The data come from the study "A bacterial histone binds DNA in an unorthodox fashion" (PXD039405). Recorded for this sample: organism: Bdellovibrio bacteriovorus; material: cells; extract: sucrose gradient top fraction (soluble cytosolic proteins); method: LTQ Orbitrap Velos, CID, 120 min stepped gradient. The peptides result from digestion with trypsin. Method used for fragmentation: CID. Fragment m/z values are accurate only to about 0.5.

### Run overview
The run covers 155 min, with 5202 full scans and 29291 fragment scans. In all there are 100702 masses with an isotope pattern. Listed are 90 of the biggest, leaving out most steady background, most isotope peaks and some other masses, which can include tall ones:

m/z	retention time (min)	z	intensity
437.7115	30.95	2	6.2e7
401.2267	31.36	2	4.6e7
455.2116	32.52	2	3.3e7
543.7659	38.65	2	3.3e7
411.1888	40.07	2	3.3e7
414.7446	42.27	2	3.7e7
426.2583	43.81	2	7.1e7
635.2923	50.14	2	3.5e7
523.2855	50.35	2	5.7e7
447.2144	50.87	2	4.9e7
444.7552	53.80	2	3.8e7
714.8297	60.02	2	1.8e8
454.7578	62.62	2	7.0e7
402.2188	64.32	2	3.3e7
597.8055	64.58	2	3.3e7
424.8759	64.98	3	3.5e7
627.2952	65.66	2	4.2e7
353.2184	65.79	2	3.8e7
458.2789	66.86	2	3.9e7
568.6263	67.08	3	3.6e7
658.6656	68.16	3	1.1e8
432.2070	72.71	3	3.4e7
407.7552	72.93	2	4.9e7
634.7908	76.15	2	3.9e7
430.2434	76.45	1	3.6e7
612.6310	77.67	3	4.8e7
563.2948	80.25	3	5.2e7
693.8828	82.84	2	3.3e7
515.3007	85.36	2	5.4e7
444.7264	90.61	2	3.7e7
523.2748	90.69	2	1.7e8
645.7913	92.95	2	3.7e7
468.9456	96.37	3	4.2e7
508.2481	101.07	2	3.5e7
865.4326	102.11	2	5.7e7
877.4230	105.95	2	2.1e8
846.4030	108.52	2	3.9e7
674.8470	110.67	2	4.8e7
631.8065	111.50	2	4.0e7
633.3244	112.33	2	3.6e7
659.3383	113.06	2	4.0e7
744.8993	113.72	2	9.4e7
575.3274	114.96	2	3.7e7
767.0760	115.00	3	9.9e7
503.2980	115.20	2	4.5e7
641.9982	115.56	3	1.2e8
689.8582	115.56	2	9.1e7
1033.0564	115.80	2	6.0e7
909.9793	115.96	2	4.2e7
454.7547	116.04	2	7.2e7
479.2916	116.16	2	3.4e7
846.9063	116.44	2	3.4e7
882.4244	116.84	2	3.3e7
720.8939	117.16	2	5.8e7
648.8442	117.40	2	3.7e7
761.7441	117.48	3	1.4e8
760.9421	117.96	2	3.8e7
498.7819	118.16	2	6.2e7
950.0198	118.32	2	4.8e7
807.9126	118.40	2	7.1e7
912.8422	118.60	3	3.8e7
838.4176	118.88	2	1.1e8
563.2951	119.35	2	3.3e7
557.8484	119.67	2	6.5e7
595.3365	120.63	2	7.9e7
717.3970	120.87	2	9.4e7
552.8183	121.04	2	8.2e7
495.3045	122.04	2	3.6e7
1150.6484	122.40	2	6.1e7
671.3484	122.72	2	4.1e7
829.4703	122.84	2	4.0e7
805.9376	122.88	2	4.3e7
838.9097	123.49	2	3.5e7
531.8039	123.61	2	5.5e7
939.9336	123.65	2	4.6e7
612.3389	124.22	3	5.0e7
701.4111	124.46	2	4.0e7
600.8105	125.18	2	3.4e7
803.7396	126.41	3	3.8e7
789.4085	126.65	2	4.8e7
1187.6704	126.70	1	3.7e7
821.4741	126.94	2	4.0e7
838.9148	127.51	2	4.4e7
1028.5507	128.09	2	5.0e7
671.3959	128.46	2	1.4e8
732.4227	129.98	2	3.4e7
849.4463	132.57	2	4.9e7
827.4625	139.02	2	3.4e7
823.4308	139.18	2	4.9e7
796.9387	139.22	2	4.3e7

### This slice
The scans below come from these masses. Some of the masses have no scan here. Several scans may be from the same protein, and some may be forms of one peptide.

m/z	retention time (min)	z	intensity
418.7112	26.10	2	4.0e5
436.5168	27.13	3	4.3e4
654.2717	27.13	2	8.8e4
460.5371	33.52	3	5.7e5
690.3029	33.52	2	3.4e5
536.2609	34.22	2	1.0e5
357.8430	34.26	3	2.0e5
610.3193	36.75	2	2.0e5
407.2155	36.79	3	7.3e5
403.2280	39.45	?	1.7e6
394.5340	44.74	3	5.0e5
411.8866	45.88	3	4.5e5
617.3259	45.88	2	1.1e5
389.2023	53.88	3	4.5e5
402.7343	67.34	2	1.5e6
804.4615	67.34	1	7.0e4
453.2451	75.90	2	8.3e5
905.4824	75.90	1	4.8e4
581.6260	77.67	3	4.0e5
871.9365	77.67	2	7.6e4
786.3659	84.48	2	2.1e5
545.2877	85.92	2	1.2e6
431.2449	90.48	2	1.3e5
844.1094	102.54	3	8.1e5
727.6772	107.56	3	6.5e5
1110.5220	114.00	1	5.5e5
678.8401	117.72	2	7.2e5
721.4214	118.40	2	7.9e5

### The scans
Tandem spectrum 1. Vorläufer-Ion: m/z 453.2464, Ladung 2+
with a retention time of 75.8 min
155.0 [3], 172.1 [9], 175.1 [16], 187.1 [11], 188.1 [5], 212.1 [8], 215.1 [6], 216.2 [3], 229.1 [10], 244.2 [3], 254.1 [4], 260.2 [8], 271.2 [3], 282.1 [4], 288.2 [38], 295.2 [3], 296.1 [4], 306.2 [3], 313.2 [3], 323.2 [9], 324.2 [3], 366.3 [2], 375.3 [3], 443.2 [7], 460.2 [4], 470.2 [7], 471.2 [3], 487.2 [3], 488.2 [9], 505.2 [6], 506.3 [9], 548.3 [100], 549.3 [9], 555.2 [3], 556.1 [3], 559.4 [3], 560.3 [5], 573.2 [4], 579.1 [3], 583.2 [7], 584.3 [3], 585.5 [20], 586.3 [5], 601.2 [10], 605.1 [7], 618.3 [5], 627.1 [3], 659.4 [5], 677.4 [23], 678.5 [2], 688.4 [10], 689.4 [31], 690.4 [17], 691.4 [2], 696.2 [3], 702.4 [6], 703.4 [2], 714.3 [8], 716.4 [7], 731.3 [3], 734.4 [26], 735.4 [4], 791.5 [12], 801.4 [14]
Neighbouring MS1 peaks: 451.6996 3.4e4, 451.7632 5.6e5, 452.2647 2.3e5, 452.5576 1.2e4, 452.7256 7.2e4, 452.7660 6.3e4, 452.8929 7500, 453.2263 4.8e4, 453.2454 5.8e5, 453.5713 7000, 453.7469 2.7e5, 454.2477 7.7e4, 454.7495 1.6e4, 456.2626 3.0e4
Candidate peptides: {"NGGEFILR": 0.99}
Source protein: Glutamate--tRNA ligase (gltX, Q6MKR6)
Labelled peaks:
b2-NH3: 155.0
b2: 172.1
y1: 175.1
b3-NH3: 212.1
b3: 229.1
y2-NH3: 271.2
y2: 288.2
b5-H2O: 487.2
b5-NH3: 488.2
b5: 505.2
y4: 548.3
y4 M+1: 549.3
b6-NH3: 601.2
b6: 618.3
y5-H2O: 659.4
y5: 677.4
y5 M+1: 678.5
b7-NH3: 714.3
y6-H2O: 716.4
b7: 731.3
y6: 734.4
y6 M+1: 735.4
y7: 791.5

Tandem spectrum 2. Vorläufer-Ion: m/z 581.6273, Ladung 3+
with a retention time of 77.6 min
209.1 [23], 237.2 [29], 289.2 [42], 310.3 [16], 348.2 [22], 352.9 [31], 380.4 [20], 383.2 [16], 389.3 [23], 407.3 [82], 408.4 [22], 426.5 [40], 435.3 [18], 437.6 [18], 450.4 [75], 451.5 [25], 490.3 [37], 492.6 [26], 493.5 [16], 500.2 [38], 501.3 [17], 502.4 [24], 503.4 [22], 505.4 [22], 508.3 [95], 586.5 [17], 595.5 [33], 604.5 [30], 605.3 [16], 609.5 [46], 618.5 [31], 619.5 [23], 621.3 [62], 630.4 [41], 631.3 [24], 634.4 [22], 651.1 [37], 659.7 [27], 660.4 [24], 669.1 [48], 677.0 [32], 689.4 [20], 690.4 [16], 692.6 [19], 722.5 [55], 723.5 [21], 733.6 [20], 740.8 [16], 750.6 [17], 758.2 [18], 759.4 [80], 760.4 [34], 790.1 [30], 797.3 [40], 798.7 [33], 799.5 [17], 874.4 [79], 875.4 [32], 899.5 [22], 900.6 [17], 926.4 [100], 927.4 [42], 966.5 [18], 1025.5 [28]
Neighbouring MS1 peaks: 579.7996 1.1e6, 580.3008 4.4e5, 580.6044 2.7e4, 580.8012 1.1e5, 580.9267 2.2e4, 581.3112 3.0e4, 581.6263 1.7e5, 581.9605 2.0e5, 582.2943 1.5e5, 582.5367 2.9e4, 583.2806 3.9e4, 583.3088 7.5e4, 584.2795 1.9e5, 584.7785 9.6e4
Candidate peptides: {"KPYQLEDM(+15.99)TITPYK": 0.99}
Source protein: Metallo-beta-lactamase superfamily protein (Bd3353, Q6MI25)
Labelled peaks:
b2-NH3: 209.1
y2: 310.3
b6++: 380.4
b3 or y3-H2O: 389.3
y3: 407.3
y3 M+1: 408.4
y7++: 435.3
b7++: 437.6
y8++: 492.6
b4-NH3: 500.2
b4-NH3 M+1: 501.3
b8-H2O++: 502.4
y4: 508.3
b10++: 618.5
y5: 621.3
b5: 630.4
b11++: 669.1
y6: 722.5
y6 M+1: 723.5
b6 or y12++: 759.4
b7: 874.4
b7 M+1: 875.4
y8-H2O: 966.5

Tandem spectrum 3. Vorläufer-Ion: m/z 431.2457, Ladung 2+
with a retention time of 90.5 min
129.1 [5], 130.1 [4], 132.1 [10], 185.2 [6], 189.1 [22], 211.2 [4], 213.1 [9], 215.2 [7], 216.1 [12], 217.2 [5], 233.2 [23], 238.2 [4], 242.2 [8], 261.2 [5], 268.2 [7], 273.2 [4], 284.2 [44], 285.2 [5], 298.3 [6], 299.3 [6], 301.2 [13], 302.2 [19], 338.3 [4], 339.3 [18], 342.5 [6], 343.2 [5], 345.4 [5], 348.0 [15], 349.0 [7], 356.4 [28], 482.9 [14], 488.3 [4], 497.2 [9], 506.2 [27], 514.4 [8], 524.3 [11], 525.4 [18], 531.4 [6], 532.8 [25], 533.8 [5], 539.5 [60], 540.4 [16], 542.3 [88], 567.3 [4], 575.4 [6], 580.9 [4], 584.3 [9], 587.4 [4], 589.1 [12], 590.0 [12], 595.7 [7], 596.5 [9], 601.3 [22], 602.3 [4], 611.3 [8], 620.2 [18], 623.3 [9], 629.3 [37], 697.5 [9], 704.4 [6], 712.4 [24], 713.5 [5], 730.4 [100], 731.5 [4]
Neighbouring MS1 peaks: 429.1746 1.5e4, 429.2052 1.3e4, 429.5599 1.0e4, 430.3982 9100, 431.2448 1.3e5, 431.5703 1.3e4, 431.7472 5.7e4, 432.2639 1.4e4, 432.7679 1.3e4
Candidate peptides: {"KINWSTL": 0.99}
Source protein: Biotin--synthetase (birA, Q6MJL2)
Labelled peaks:
y1: 132.1
y2-H2O: 215.2
y2-NH3: 216.1
y2: 233.2
b2: 242.2
y3-H2O: 302.2
b3-H2O: 338.3
y4-H2O: 488.3
y4: 506.2
b4-H2O: 524.3
b4-NH3: 525.4
b4: 542.3
a5: 601.3
b5-H2O: 611.3
y5: 620.2
b5: 629.3
b6-H2O: 712.4
b6: 730.4
b6 M+1: 731.5

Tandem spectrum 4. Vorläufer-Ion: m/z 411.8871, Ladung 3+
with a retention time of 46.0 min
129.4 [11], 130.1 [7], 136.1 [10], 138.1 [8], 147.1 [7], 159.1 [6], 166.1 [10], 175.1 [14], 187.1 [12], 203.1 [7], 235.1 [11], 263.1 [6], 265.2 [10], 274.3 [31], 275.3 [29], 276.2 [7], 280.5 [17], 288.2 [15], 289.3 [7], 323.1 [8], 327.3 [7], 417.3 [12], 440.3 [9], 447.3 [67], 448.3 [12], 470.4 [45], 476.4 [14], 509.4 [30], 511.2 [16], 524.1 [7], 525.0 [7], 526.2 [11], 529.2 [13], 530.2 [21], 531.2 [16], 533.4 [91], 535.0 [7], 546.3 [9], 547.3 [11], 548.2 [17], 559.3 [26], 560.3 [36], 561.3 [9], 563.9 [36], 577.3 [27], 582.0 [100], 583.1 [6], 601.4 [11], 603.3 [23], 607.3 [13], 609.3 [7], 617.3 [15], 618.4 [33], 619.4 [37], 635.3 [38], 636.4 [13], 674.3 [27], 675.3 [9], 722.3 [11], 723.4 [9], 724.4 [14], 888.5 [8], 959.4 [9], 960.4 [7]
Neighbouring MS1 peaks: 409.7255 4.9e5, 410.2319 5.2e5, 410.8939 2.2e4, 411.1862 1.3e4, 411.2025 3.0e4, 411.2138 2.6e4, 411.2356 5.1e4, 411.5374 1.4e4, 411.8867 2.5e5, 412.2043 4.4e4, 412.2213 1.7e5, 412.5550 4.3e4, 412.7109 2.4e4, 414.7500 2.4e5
Candidate peptides: {"APNDIYIGDKK": 0.99}
Source protein: Biotin--synthetase (birA, Q6MJL2)
Labelled peaks:
y1-NH3: 130.1
Y immonium: 136.1
y2++: 138.1
y1: 147.1
b3-H2O: 265.2
y5++: 280.5
y4: 447.3
y4 M+1: 448.3
y8++: 476.4
b5: 511.2
y9++: 533.4
y5: 560.3
y5 M+1: 561.3
y10++: 582.0
b6: 674.3
b6 M+1: 675.3
b9: 959.4
b9 M+1: 960.4

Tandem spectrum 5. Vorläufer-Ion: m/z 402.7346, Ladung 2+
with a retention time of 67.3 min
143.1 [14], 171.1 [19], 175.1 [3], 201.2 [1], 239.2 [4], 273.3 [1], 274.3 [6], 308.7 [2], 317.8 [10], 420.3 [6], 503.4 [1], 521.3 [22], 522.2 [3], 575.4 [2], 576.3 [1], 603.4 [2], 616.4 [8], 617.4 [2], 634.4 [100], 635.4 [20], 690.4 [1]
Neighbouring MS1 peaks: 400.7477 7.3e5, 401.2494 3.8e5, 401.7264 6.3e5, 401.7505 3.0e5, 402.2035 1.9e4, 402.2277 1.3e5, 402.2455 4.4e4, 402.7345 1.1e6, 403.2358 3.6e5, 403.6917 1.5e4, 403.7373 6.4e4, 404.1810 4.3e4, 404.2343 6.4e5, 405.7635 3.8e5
Candidate peptides: {"AVLTSWK": 0.95}
Source protein: Glutamate--tRNA ligase (gltX, Q6MKR6)
Labelled peaks:
a2: 143.1
b2: 171.1
y5++: 317.8
y3: 420.3
y4: 521.3
y4 M+1: 522.2
y5-H2O: 616.4
y5: 634.4
y5 M+1: 635.4

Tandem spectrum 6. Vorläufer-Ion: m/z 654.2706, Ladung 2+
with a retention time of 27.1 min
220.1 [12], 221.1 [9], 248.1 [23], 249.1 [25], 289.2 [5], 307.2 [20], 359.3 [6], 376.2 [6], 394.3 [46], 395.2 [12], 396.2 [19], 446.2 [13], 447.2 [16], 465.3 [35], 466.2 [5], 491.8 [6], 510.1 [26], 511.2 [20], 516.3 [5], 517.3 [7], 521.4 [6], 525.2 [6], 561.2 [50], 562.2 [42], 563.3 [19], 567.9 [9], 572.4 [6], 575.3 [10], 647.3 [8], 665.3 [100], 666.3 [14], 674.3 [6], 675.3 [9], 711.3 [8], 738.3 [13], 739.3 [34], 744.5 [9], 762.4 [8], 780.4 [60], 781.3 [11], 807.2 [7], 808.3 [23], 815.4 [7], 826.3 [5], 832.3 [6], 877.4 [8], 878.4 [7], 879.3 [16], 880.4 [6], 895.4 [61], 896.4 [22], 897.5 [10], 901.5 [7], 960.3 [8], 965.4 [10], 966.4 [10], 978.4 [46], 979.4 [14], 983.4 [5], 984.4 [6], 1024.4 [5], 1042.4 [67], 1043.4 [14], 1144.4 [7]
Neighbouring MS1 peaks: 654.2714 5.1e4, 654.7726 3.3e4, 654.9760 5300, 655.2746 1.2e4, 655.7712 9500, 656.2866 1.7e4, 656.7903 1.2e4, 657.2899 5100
Candidate peptides: {"QHM(+15.99)DDLSASC(+57.02)K": 0.99}
Source protein: Uncharacterized protein (Bd2871, Q6MJB0)
Labelled peaks:
b2-H2O: 248.1
b2-NH3: 249.1
y2-H2O: 289.2
y2: 307.2
y3-H2O: 376.2
y3: 394.3
b3-NH3: 396.2
y4-H2O: 447.2
y4: 465.3
y4 M+1: 466.2
b4-H2O: 510.1
y6-H2O: 647.3
y6: 665.3
y6 M+1: 666.3
b6-H2O: 738.3
b6-NH3: 739.3
y7-H2O: 762.4
y7: 780.4
y7 M+1: 781.3
a7: 815.4
b7-NH3: 826.3
y8-H2O: 877.4
y8: 895.4
b9-H2O: 983.4
b9-NH3: 984.4
y9-H2O: 1024.4
y9: 1042.4
y9 M+1: 1043.4
b10-NH3: 1144.4

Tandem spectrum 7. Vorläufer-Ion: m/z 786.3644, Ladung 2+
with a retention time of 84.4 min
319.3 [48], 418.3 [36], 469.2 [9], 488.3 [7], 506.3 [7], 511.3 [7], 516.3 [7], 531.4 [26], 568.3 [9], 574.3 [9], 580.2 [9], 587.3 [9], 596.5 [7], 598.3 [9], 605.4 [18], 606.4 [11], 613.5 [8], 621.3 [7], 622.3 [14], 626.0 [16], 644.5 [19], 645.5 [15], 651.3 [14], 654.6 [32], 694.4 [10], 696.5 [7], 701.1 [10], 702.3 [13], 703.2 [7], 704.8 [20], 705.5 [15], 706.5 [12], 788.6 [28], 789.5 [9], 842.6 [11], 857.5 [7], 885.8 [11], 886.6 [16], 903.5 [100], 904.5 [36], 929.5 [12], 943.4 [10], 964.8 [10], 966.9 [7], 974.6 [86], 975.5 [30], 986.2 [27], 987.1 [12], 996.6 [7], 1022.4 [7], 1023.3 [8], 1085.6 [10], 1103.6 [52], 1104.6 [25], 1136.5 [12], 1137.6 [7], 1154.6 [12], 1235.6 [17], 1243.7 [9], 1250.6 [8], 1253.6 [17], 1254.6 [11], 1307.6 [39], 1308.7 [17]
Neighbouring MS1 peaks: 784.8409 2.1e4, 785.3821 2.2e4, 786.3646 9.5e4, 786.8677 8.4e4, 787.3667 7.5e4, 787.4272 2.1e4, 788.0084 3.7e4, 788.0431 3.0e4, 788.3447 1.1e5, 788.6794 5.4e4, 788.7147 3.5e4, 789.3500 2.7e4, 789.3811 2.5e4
Candidate peptides: {"YTGM(+15.99)EADGSLLVGDK": 0.99}
Source protein: Biotin--synthetase (birA, Q6MJL2)
Labelled peaks:
y3: 319.3
y4: 418.3
b4: 469.2
y5: 531.4
b5-H2O: 580.2
b5: 598.3
y12++: 626.0
y6: 644.5
b6-H2O: 651.3
y13++: 654.6
y14++: 704.8
y8: 788.6
y8 M+1: 789.5
y9: 903.5
y9 M+1: 904.5
y10: 974.6
y10 M+1: 975.5
b10-H2O: 1023.3
y11-H2O: 1085.6
y11: 1103.6
y11 M+1: 1104.6
b11-H2O: 1136.5
b11: 1154.6
b12-H2O: 1235.6
y12: 1250.6
b12: 1253.6
b12 M+1: 1254.6
y13: 1307.6
y13 M+1: 1308.7

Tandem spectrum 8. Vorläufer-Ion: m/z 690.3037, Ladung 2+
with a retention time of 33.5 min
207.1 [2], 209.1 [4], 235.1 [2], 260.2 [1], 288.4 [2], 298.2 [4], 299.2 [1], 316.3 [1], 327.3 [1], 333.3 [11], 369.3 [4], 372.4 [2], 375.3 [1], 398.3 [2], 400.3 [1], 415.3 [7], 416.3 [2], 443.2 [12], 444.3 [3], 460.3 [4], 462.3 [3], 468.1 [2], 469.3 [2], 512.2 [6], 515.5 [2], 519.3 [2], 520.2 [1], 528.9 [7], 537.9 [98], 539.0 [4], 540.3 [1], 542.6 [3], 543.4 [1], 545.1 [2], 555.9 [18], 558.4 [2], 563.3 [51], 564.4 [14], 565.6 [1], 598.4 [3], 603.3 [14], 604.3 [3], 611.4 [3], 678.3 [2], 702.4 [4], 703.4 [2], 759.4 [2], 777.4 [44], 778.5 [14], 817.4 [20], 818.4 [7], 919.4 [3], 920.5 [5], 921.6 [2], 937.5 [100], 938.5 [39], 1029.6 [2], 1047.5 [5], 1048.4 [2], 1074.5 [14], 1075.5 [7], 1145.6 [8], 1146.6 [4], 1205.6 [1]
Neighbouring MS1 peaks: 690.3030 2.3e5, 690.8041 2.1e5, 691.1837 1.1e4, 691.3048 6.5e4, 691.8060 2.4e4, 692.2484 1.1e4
Candidate peptides: {"AYAHC(+57.02)VDTEGTR": 0.99}
Source protein: Metallo-beta-lactamase superfamily protein (Bd3353, Q6MI25)
Labelled peaks:
a2: 207.1
b2: 235.1
y3: 333.3
a4: 415.3
b4: 443.2
y4: 462.3
y9++: 537.9
y5: 563.3
y5 M+1: 564.4
b5: 603.3
b5 M+1: 604.3
y6: 678.3
b6: 702.4
b6 M+1: 703.4
y7: 777.4
y7 M+1: 778.5
b7: 817.4
b7 M+1: 818.4
y8-H2O: 919.4
y8-NH3: 920.5
y8-NH3 M+1: 921.6
y8: 937.5
y8 M+1: 938.5
b9-H2O: 1029.6
b9: 1047.5
b9 M+1: 1048.4
y9: 1074.5
y9 M+1: 1075.5
y10: 1145.6
y10 M+1: 1146.6

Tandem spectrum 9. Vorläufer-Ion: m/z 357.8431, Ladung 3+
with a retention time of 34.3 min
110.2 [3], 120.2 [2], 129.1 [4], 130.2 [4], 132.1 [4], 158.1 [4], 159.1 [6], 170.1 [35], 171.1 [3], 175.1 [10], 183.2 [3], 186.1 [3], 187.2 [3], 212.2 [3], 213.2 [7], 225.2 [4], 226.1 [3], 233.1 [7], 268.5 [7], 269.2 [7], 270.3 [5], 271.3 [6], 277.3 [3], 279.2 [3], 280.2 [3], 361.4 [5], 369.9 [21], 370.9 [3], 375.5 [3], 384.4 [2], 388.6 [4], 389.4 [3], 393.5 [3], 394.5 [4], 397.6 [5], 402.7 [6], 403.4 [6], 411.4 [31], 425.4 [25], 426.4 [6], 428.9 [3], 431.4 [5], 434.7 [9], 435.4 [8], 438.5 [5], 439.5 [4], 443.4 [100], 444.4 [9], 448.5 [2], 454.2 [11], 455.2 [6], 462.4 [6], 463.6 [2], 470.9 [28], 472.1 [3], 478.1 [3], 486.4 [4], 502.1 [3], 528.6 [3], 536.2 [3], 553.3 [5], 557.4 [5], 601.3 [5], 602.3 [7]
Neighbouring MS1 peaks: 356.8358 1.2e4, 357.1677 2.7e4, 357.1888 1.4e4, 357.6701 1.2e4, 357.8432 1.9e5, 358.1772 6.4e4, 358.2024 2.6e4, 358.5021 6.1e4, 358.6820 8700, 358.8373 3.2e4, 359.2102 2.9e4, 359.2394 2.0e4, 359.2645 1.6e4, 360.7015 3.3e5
Candidate peptides: {"WM(+15.99)NAQHLR": 0.99}
Source protein: Glutamate--tRNA ligase (gltX, Q6MKR6)
Labelled peaks:
H immonium: 110.2
y1: 175.1
y6++: 369.9
y3: 425.4
y3 M+1: 426.4
y7-NH3++ or y7-H2O++: 434.7
y7++: 443.4
y4: 553.3

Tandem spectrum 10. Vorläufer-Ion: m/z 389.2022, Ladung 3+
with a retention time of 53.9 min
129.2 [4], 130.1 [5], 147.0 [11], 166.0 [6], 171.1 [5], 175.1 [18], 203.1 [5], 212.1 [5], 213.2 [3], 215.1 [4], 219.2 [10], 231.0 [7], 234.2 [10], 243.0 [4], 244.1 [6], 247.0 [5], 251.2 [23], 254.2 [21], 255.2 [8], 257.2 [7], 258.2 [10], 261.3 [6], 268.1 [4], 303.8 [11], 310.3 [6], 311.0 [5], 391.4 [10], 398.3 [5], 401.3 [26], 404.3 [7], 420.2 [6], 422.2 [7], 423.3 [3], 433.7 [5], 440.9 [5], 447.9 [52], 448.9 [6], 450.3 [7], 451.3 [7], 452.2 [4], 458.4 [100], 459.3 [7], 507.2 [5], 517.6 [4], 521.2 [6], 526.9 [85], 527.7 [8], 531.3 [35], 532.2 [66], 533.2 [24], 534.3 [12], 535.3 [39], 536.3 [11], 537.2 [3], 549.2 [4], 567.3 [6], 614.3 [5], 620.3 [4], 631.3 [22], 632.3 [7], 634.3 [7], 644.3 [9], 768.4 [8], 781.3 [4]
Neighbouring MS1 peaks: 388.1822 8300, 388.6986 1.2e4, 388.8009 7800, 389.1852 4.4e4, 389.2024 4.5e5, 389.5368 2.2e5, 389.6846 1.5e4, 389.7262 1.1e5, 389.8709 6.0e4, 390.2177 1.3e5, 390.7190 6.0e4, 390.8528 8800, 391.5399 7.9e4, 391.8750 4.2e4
Candidate peptides: {"IHFHVMEPR": 0.99}
Source protein: Metallo-beta-lactamase superfamily protein (Bd3353, Q6MI25)
Labelled peaks:
y1: 175.1
b2: 251.2
y2-H2O: 254.2
b4++: 268.1
b3: 398.3
y3: 401.3
b7++: 447.9
y7++: 458.4
y8++: 526.9
y4: 532.2
y4 M+1: 533.2
b4: 535.3
b4 M+1: 536.3
y5: 631.3
y5 M+1: 632.3
b5: 634.3
y6: 768.4

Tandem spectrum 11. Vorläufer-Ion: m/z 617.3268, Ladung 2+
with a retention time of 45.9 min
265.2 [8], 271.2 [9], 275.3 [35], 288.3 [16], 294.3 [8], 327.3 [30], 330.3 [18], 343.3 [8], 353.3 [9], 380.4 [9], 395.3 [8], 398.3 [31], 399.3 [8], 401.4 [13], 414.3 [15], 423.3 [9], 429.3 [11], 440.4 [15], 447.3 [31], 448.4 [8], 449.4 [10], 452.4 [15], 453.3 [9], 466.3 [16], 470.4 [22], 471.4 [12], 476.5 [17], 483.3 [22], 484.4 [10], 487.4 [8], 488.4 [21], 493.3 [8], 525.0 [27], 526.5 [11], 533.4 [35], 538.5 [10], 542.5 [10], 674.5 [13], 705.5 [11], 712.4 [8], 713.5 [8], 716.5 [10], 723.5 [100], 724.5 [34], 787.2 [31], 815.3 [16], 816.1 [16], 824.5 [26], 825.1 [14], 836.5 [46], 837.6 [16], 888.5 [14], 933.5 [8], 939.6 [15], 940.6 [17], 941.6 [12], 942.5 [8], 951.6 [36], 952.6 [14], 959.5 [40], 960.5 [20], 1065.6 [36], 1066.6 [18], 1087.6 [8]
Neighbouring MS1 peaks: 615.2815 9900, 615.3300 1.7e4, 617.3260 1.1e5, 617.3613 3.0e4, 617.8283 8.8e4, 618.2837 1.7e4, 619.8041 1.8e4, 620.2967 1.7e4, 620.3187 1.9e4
Same neutral mass as scan 4, at another charge and at about the same time. The peaks in common include that scan's b6, b9, y4, y8++ and y9++.
Candidate peptides: {"APNDIYIGDKK": 0.99}
Source protein: Biotin--synthetase (birA, Q6MJL2)
Labelled peaks:
b3-H2O: 265.2
y2: 275.3
b4: 398.3
b4 M+1: 399.3
y4-H2O: 429.3
y4: 447.3
y4 M+1: 448.4
y8++: 476.5
a5: 483.3
b5-H2O: 493.3
y9++: 533.4
b6: 674.5
y6-H2O: 705.5
y6: 723.5
y6 M+1: 724.5
y7: 836.5
y7 M+1: 837.6
y8-H2O: 933.5
y8: 951.6
y8 M+1: 952.6
b9: 959.5
b9 M+1: 960.5
y9: 1065.6
y9 M+1: 1066.6
b10: 1087.6

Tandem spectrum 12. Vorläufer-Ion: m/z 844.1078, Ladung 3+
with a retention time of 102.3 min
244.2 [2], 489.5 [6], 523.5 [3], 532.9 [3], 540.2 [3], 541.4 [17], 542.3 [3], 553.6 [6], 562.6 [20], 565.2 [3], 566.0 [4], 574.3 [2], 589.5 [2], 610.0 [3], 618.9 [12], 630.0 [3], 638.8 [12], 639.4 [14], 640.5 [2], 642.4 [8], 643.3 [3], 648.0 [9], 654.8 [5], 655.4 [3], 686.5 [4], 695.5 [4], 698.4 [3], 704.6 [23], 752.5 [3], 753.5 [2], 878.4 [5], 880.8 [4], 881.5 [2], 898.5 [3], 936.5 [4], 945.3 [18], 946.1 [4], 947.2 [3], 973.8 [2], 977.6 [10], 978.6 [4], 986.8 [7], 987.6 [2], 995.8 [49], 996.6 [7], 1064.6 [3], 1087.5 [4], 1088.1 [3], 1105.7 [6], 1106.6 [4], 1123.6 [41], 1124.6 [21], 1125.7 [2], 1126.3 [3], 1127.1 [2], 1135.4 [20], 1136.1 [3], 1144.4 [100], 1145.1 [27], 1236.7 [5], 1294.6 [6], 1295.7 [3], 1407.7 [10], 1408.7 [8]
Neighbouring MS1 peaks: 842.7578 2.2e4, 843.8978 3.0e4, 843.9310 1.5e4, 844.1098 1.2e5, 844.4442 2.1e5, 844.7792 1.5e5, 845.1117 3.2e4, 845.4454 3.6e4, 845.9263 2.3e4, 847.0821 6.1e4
Candidate peptides: {"TDSHVVPAAVSTELPQQQTPSLPK": 0.99}
Source protein: Uncharacterized protein (Bd2871, Q6MJB0)
Labelled peaks:
y2: 244.2
b11++: 532.9
b5: 540.2
y5: 541.4
y5 M+1: 542.3
y10++: 562.6
b12-H2O++: 574.3
y11++: 618.9
b13-H2O++: 638.8
b6: 639.4
b6 M+1: 640.5
y6: 642.4
y6 M+1: 643.3
b13++: 648.0
b14++: 704.6
y7-H2O: 752.5
b9: 878.4
y8: 898.5
b18++: 945.3
b10: 977.6
b10 M+1: 978.6
b19++: 995.8
b11: 1064.6
b21++: 1087.5
y10: 1123.6
y10 M+1: 1124.6
b22-H2O++ or b22-NH3++: 1135.4
b22++: 1144.4
y11: 1236.7
b13: 1294.6
b13 M+1: 1295.7
b14: 1407.7
b14 M+1: 1408.7

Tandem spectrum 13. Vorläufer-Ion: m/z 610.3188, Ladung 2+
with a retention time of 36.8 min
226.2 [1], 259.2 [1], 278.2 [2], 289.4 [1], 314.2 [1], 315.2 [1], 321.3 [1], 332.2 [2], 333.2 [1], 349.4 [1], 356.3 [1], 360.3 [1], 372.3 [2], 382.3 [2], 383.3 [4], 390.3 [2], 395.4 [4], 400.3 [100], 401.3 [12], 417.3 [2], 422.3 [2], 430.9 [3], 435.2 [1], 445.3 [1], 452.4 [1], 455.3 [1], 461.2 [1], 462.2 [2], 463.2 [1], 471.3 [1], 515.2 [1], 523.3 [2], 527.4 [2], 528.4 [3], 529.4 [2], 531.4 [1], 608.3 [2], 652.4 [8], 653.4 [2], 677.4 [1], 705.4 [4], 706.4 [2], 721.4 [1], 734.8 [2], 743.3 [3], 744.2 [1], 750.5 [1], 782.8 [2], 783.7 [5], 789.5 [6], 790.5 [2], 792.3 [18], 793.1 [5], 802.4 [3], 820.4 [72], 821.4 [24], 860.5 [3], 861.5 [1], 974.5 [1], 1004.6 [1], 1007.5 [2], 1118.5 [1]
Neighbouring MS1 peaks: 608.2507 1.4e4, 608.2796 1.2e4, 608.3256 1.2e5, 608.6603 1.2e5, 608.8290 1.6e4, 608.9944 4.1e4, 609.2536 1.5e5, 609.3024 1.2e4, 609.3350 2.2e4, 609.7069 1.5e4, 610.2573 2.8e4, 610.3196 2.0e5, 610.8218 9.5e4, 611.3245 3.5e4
Candidate peptides: {"VLFAHHDPGAR": 0.99}
Source protein: Metallo-beta-lactamase superfamily protein (Bd3353, Q6MI25)
Labelled peaks:
a3: 332.2
y4-NH3: 383.3
y7++: 395.4
y4: 400.3
y4 M+1: 401.3
y8++: 430.9
b10++: 523.3
y6: 652.4
y6 M+1: 653.4
b6: 705.4
b6 M+1: 706.4
y7: 789.5
y7 M+1: 790.5
b7-H2O: 802.4
b7: 820.4
b7 M+1: 821.4
y8: 860.5
y8 M+1: 861.5

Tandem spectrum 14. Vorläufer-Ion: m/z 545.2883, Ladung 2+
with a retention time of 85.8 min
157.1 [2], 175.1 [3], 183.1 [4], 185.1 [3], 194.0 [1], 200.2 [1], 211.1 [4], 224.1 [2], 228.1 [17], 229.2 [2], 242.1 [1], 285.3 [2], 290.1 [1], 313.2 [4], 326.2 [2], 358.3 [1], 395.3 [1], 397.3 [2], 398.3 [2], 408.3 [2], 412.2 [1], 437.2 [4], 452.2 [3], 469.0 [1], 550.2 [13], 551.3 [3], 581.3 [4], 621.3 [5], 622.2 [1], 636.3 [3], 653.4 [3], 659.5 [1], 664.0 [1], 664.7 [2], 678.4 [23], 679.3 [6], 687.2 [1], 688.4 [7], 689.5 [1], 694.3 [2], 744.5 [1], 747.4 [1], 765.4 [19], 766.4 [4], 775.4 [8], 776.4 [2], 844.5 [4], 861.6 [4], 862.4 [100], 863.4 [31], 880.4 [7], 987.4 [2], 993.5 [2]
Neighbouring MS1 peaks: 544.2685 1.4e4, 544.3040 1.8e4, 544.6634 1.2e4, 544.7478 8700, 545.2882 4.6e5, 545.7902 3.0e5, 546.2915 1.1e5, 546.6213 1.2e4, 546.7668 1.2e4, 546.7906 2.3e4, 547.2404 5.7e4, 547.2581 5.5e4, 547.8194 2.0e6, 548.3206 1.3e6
Candidate peptides: {"LNPSGAIFDR": 0.99}
Source protein: Glutamate--tRNA ligase (gltX, Q6MKR6)
Labelled peaks:
y1: 175.1
b2-NH3: 211.1
b2: 228.1
y2: 290.1
y3: 437.2
b5-NH3: 452.2
y4: 550.2
y4 M+1: 551.3
y5: 621.3
y5 M+1: 622.2
b7-NH3: 636.3
b7: 653.4
y6: 678.4
y6 M+1: 679.3
y7: 765.4
y7 M+1: 766.4
y8-H2O: 844.5
y8: 862.4
y8 M+1: 863.4

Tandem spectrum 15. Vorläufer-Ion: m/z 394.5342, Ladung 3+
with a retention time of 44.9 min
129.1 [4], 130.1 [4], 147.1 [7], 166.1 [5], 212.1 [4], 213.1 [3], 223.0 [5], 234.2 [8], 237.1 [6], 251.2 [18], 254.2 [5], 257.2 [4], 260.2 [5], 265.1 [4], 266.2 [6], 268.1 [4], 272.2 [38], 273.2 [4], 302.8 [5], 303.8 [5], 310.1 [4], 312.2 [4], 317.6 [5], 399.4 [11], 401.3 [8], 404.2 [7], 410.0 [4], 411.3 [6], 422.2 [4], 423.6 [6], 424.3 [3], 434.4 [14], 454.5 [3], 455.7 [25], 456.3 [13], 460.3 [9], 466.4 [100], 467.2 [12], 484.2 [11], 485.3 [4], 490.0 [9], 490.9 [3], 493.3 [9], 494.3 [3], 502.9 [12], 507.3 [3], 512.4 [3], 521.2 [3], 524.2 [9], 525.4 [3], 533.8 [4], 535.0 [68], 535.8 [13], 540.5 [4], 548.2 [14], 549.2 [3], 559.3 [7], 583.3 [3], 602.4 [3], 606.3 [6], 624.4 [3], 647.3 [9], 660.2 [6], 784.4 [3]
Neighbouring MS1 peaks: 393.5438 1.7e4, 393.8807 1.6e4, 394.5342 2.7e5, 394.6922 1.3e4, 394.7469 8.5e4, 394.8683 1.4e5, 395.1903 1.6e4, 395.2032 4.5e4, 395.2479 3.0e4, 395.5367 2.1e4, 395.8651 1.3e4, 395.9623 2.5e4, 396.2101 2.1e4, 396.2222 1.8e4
Relative to scan 10, the neutral mass is about 16.00 Da heavier. Shared peaks include scan 10's b2, b4++ and y3. Shifted by that mass, divided by the ion's charge: scan 10's b7++ to 455.7, y4 to 548.2, y5 to 647.3, y6 to 784.4, y7++ to 466.4.
Candidate peptides: {"IHFHVM(+15.99)EPR": 0.99}
Source protein: Metallo-beta-lactamase superfamily protein (Bd3353, Q6MI25)
Labelled peaks:
b2: 251.2
b4++: 268.1
y2: 272.2
b5++: 317.6
y3: 401.3
b7++: 455.7
y7++: 466.4
y8++: 535.0
y4: 548.2
y4 M+1: 549.2
y5: 647.3
y6: 784.4

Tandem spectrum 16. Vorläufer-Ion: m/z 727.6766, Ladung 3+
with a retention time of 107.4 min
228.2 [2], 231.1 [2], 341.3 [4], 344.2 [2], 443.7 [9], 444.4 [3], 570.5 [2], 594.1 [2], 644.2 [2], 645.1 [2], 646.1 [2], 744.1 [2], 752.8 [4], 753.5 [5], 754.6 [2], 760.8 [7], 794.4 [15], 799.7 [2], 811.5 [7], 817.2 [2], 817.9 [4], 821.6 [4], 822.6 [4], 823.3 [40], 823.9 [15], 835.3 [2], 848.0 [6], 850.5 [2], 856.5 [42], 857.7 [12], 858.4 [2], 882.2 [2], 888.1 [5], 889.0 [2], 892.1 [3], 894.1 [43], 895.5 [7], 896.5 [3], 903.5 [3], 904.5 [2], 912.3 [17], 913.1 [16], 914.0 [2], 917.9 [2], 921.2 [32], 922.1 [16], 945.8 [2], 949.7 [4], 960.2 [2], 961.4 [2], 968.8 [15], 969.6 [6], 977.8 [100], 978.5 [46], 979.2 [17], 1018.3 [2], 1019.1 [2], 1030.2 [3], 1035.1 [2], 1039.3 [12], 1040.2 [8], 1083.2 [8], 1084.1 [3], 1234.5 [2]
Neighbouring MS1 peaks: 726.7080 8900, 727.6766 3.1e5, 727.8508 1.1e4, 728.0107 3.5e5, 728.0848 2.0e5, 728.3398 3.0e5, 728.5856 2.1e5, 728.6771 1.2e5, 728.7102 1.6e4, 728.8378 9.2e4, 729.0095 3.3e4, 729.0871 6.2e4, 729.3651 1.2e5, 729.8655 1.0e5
Candidate peptides: {"NLLQAHPSDYM(+15.99)TEEEFLK": 0.99}
Source protein: Glutamate--tRNA ligase (gltX, Q6MKR6)
Labelled peaks:
b3: 341.3
y12++: 752.8
y6: 794.4
y13++: 821.6
b14++: 823.3
y14-H2O++: 848.0
y14++: 856.5
b15++: 888.1
y7: 895.5
y7 M+1: 896.5
y15-H2O++ or y15-NH3++: 912.3
y15++: 921.2
y16-H2O++ or y16-NH3++: 968.8
y16++: 977.8

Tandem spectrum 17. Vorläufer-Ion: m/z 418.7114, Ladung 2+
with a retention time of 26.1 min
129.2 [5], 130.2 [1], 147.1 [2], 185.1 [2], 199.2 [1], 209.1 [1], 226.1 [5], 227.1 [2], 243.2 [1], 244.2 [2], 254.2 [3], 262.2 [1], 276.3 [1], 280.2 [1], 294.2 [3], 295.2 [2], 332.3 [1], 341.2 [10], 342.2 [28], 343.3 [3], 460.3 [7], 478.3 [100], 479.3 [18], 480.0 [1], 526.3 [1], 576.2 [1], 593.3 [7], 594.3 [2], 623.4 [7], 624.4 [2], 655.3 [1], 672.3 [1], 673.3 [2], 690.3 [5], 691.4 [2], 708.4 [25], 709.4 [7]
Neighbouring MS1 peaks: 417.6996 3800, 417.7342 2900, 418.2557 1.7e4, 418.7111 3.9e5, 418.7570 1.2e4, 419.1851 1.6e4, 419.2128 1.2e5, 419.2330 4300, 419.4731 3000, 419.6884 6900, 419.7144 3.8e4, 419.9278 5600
Candidate peptides: {"KDDPSFK": 0.90}
Source protein: FHA domain-containing protein (Bd0473, Q6MQJ3)
Labelled peaks:
y1-H2O: 129.2
y1: 147.1
b2-H2O: 226.1
b2: 244.2
y2: 294.2
b3-H2O: 341.2
b3-NH3: 342.2
y4-H2O: 460.3
y4: 478.3
y4 M+1: 479.3
y5: 593.3
y5 M+1: 594.3
b6-NH3: 673.3
y6: 708.4
y6 M+1: 709.4

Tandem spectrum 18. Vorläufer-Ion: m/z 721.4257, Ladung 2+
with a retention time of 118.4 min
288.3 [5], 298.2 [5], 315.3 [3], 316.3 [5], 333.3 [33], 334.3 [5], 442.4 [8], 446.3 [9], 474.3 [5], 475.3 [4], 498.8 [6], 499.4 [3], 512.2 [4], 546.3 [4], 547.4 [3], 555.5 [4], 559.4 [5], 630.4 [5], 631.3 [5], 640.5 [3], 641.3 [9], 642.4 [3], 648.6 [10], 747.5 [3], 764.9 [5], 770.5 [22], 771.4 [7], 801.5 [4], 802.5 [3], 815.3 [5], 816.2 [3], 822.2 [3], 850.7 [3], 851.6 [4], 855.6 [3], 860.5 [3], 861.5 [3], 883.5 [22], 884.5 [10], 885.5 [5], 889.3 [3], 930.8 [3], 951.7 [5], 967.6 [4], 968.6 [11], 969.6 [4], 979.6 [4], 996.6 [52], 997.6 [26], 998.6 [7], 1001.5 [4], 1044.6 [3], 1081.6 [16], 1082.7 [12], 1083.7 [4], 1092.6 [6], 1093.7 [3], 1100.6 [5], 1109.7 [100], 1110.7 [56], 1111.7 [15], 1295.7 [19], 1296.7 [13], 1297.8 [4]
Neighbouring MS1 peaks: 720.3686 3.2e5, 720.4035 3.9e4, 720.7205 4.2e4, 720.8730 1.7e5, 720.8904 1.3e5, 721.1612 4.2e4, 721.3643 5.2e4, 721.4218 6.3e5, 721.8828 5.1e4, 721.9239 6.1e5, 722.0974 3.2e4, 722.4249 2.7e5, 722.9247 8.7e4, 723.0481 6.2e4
Candidate peptides: {"NRAGIKNVDTLLK": 0.45}
Source protein: Translocation and assembly module TamB C-terminal domain-containing protein (B9G79_11075, A0A1Z3N9B9), if the peptide is right
Labelled peaks:
y4: 474.3
b5: 512.2
b6: 640.5
b12++: 648.6
b9: 968.6
b9 M+1: 969.6
y10: 1100.6
b12: 1295.7
b12 M+1: 1296.7

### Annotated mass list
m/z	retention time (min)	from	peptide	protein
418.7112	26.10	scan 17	KDDPSFK	FHA domain-containing protein (Q6MQJ3)
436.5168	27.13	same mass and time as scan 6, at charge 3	QHM(+15.99)DDLSASC(+57.02)K	Uncharacterized protein (Q6MJB0)
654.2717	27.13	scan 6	QHM(+15.99)DDLSASC(+57.02)K	Uncharacterized protein (Q6MJB0)
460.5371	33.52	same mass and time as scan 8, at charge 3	AYAHC(+57.02)VDTEGTR	Metallo-beta-lactamase superfamily protein (Q6MI25)
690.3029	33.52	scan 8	AYAHC(+57.02)VDTEGTR	Metallo-beta-lactamase superfamily protein (Q6MI25)
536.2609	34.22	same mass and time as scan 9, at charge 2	WM(+15.99)NAQHLR	gltX
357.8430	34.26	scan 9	WM(+15.99)NAQHLR	gltX
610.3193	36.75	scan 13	VLFAHHDPGAR	Metallo-beta-lactamase superfamily protein (Q6MI25)
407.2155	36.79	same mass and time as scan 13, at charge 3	VLFAHHDPGAR	Metallo-beta-lactamase superfamily protein (Q6MI25)
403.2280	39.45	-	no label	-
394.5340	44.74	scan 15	IHFHVM(+15.99)EPR	Metallo-beta-lactamase superfamily protein (Q6MI25)
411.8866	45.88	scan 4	APNDIYIGDKK	birA
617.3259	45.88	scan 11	APNDIYIGDKK	birA
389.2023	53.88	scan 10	IHFHVMEPR	Metallo-beta-lactamase superfamily protein (Q6MI25)
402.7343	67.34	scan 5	AVLTSWK	gltX
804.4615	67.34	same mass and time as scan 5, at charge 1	AVLTSWK	gltX
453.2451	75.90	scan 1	NGGEFILR	gltX
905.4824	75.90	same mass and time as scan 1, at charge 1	NGGEFILR	gltX
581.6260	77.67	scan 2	KPYQLEDM(+15.99)TITPYK	Metallo-beta-lactamase superfamily protein (Q6MI25)
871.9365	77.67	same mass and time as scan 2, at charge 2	KPYQLEDM(+15.99)TITPYK	Metallo-beta-lactamase superfamily protein (Q6MI25)
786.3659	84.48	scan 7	YTGM(+15.99)EADGSLLVGDK	birA
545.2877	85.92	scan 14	LNPSGAIFDR	gltX
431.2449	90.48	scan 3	KINWSTL	birA
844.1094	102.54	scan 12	TDSHVVPAAVSTELPQQQTPSLPK	Uncharacterized protein (Q6MJB0)
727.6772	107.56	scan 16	NLLQAHPSDYM(+15.99)TEEEFLK	gltX
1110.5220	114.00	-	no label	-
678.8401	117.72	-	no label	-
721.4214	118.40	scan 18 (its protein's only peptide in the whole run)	NRAGIKNVDTLLK (only a guess)	Translocation and assembly module TamB C-terminal domain-containing protein (A0A1Z3N9B9), if the peptide is right (rests on one peptide)

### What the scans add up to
- Scans 1, 5, 9, 14 and 16: 5 peptides of Glutamate--tRNA ligase (gltX, Q6MKR6). These scans cover residues 39-46, 314-323, 328-335 and 410-434 of its 490 residues.
- Scans 2, 8, 10, 13 and 15: 4 peptides of Metallo-beta-lactamase superfamily protein (Bd3353, Q6MI25). These scans cover residues 164-186, 204-215 and 271-281 of its 326 residues.
- Scans 3, 4, 7 and 11: 3 peptides of Biotin--synthetase (birA, Q6MJL2). These scans cover residues 123-133 and 230-251 of its 251 residues.
- Scans 6 and 12: 2 peptides of Uncharacterized protein (Bd2871, Q6MJB0). These scans cover residues 32-55 and 185-195 of its 204 residues.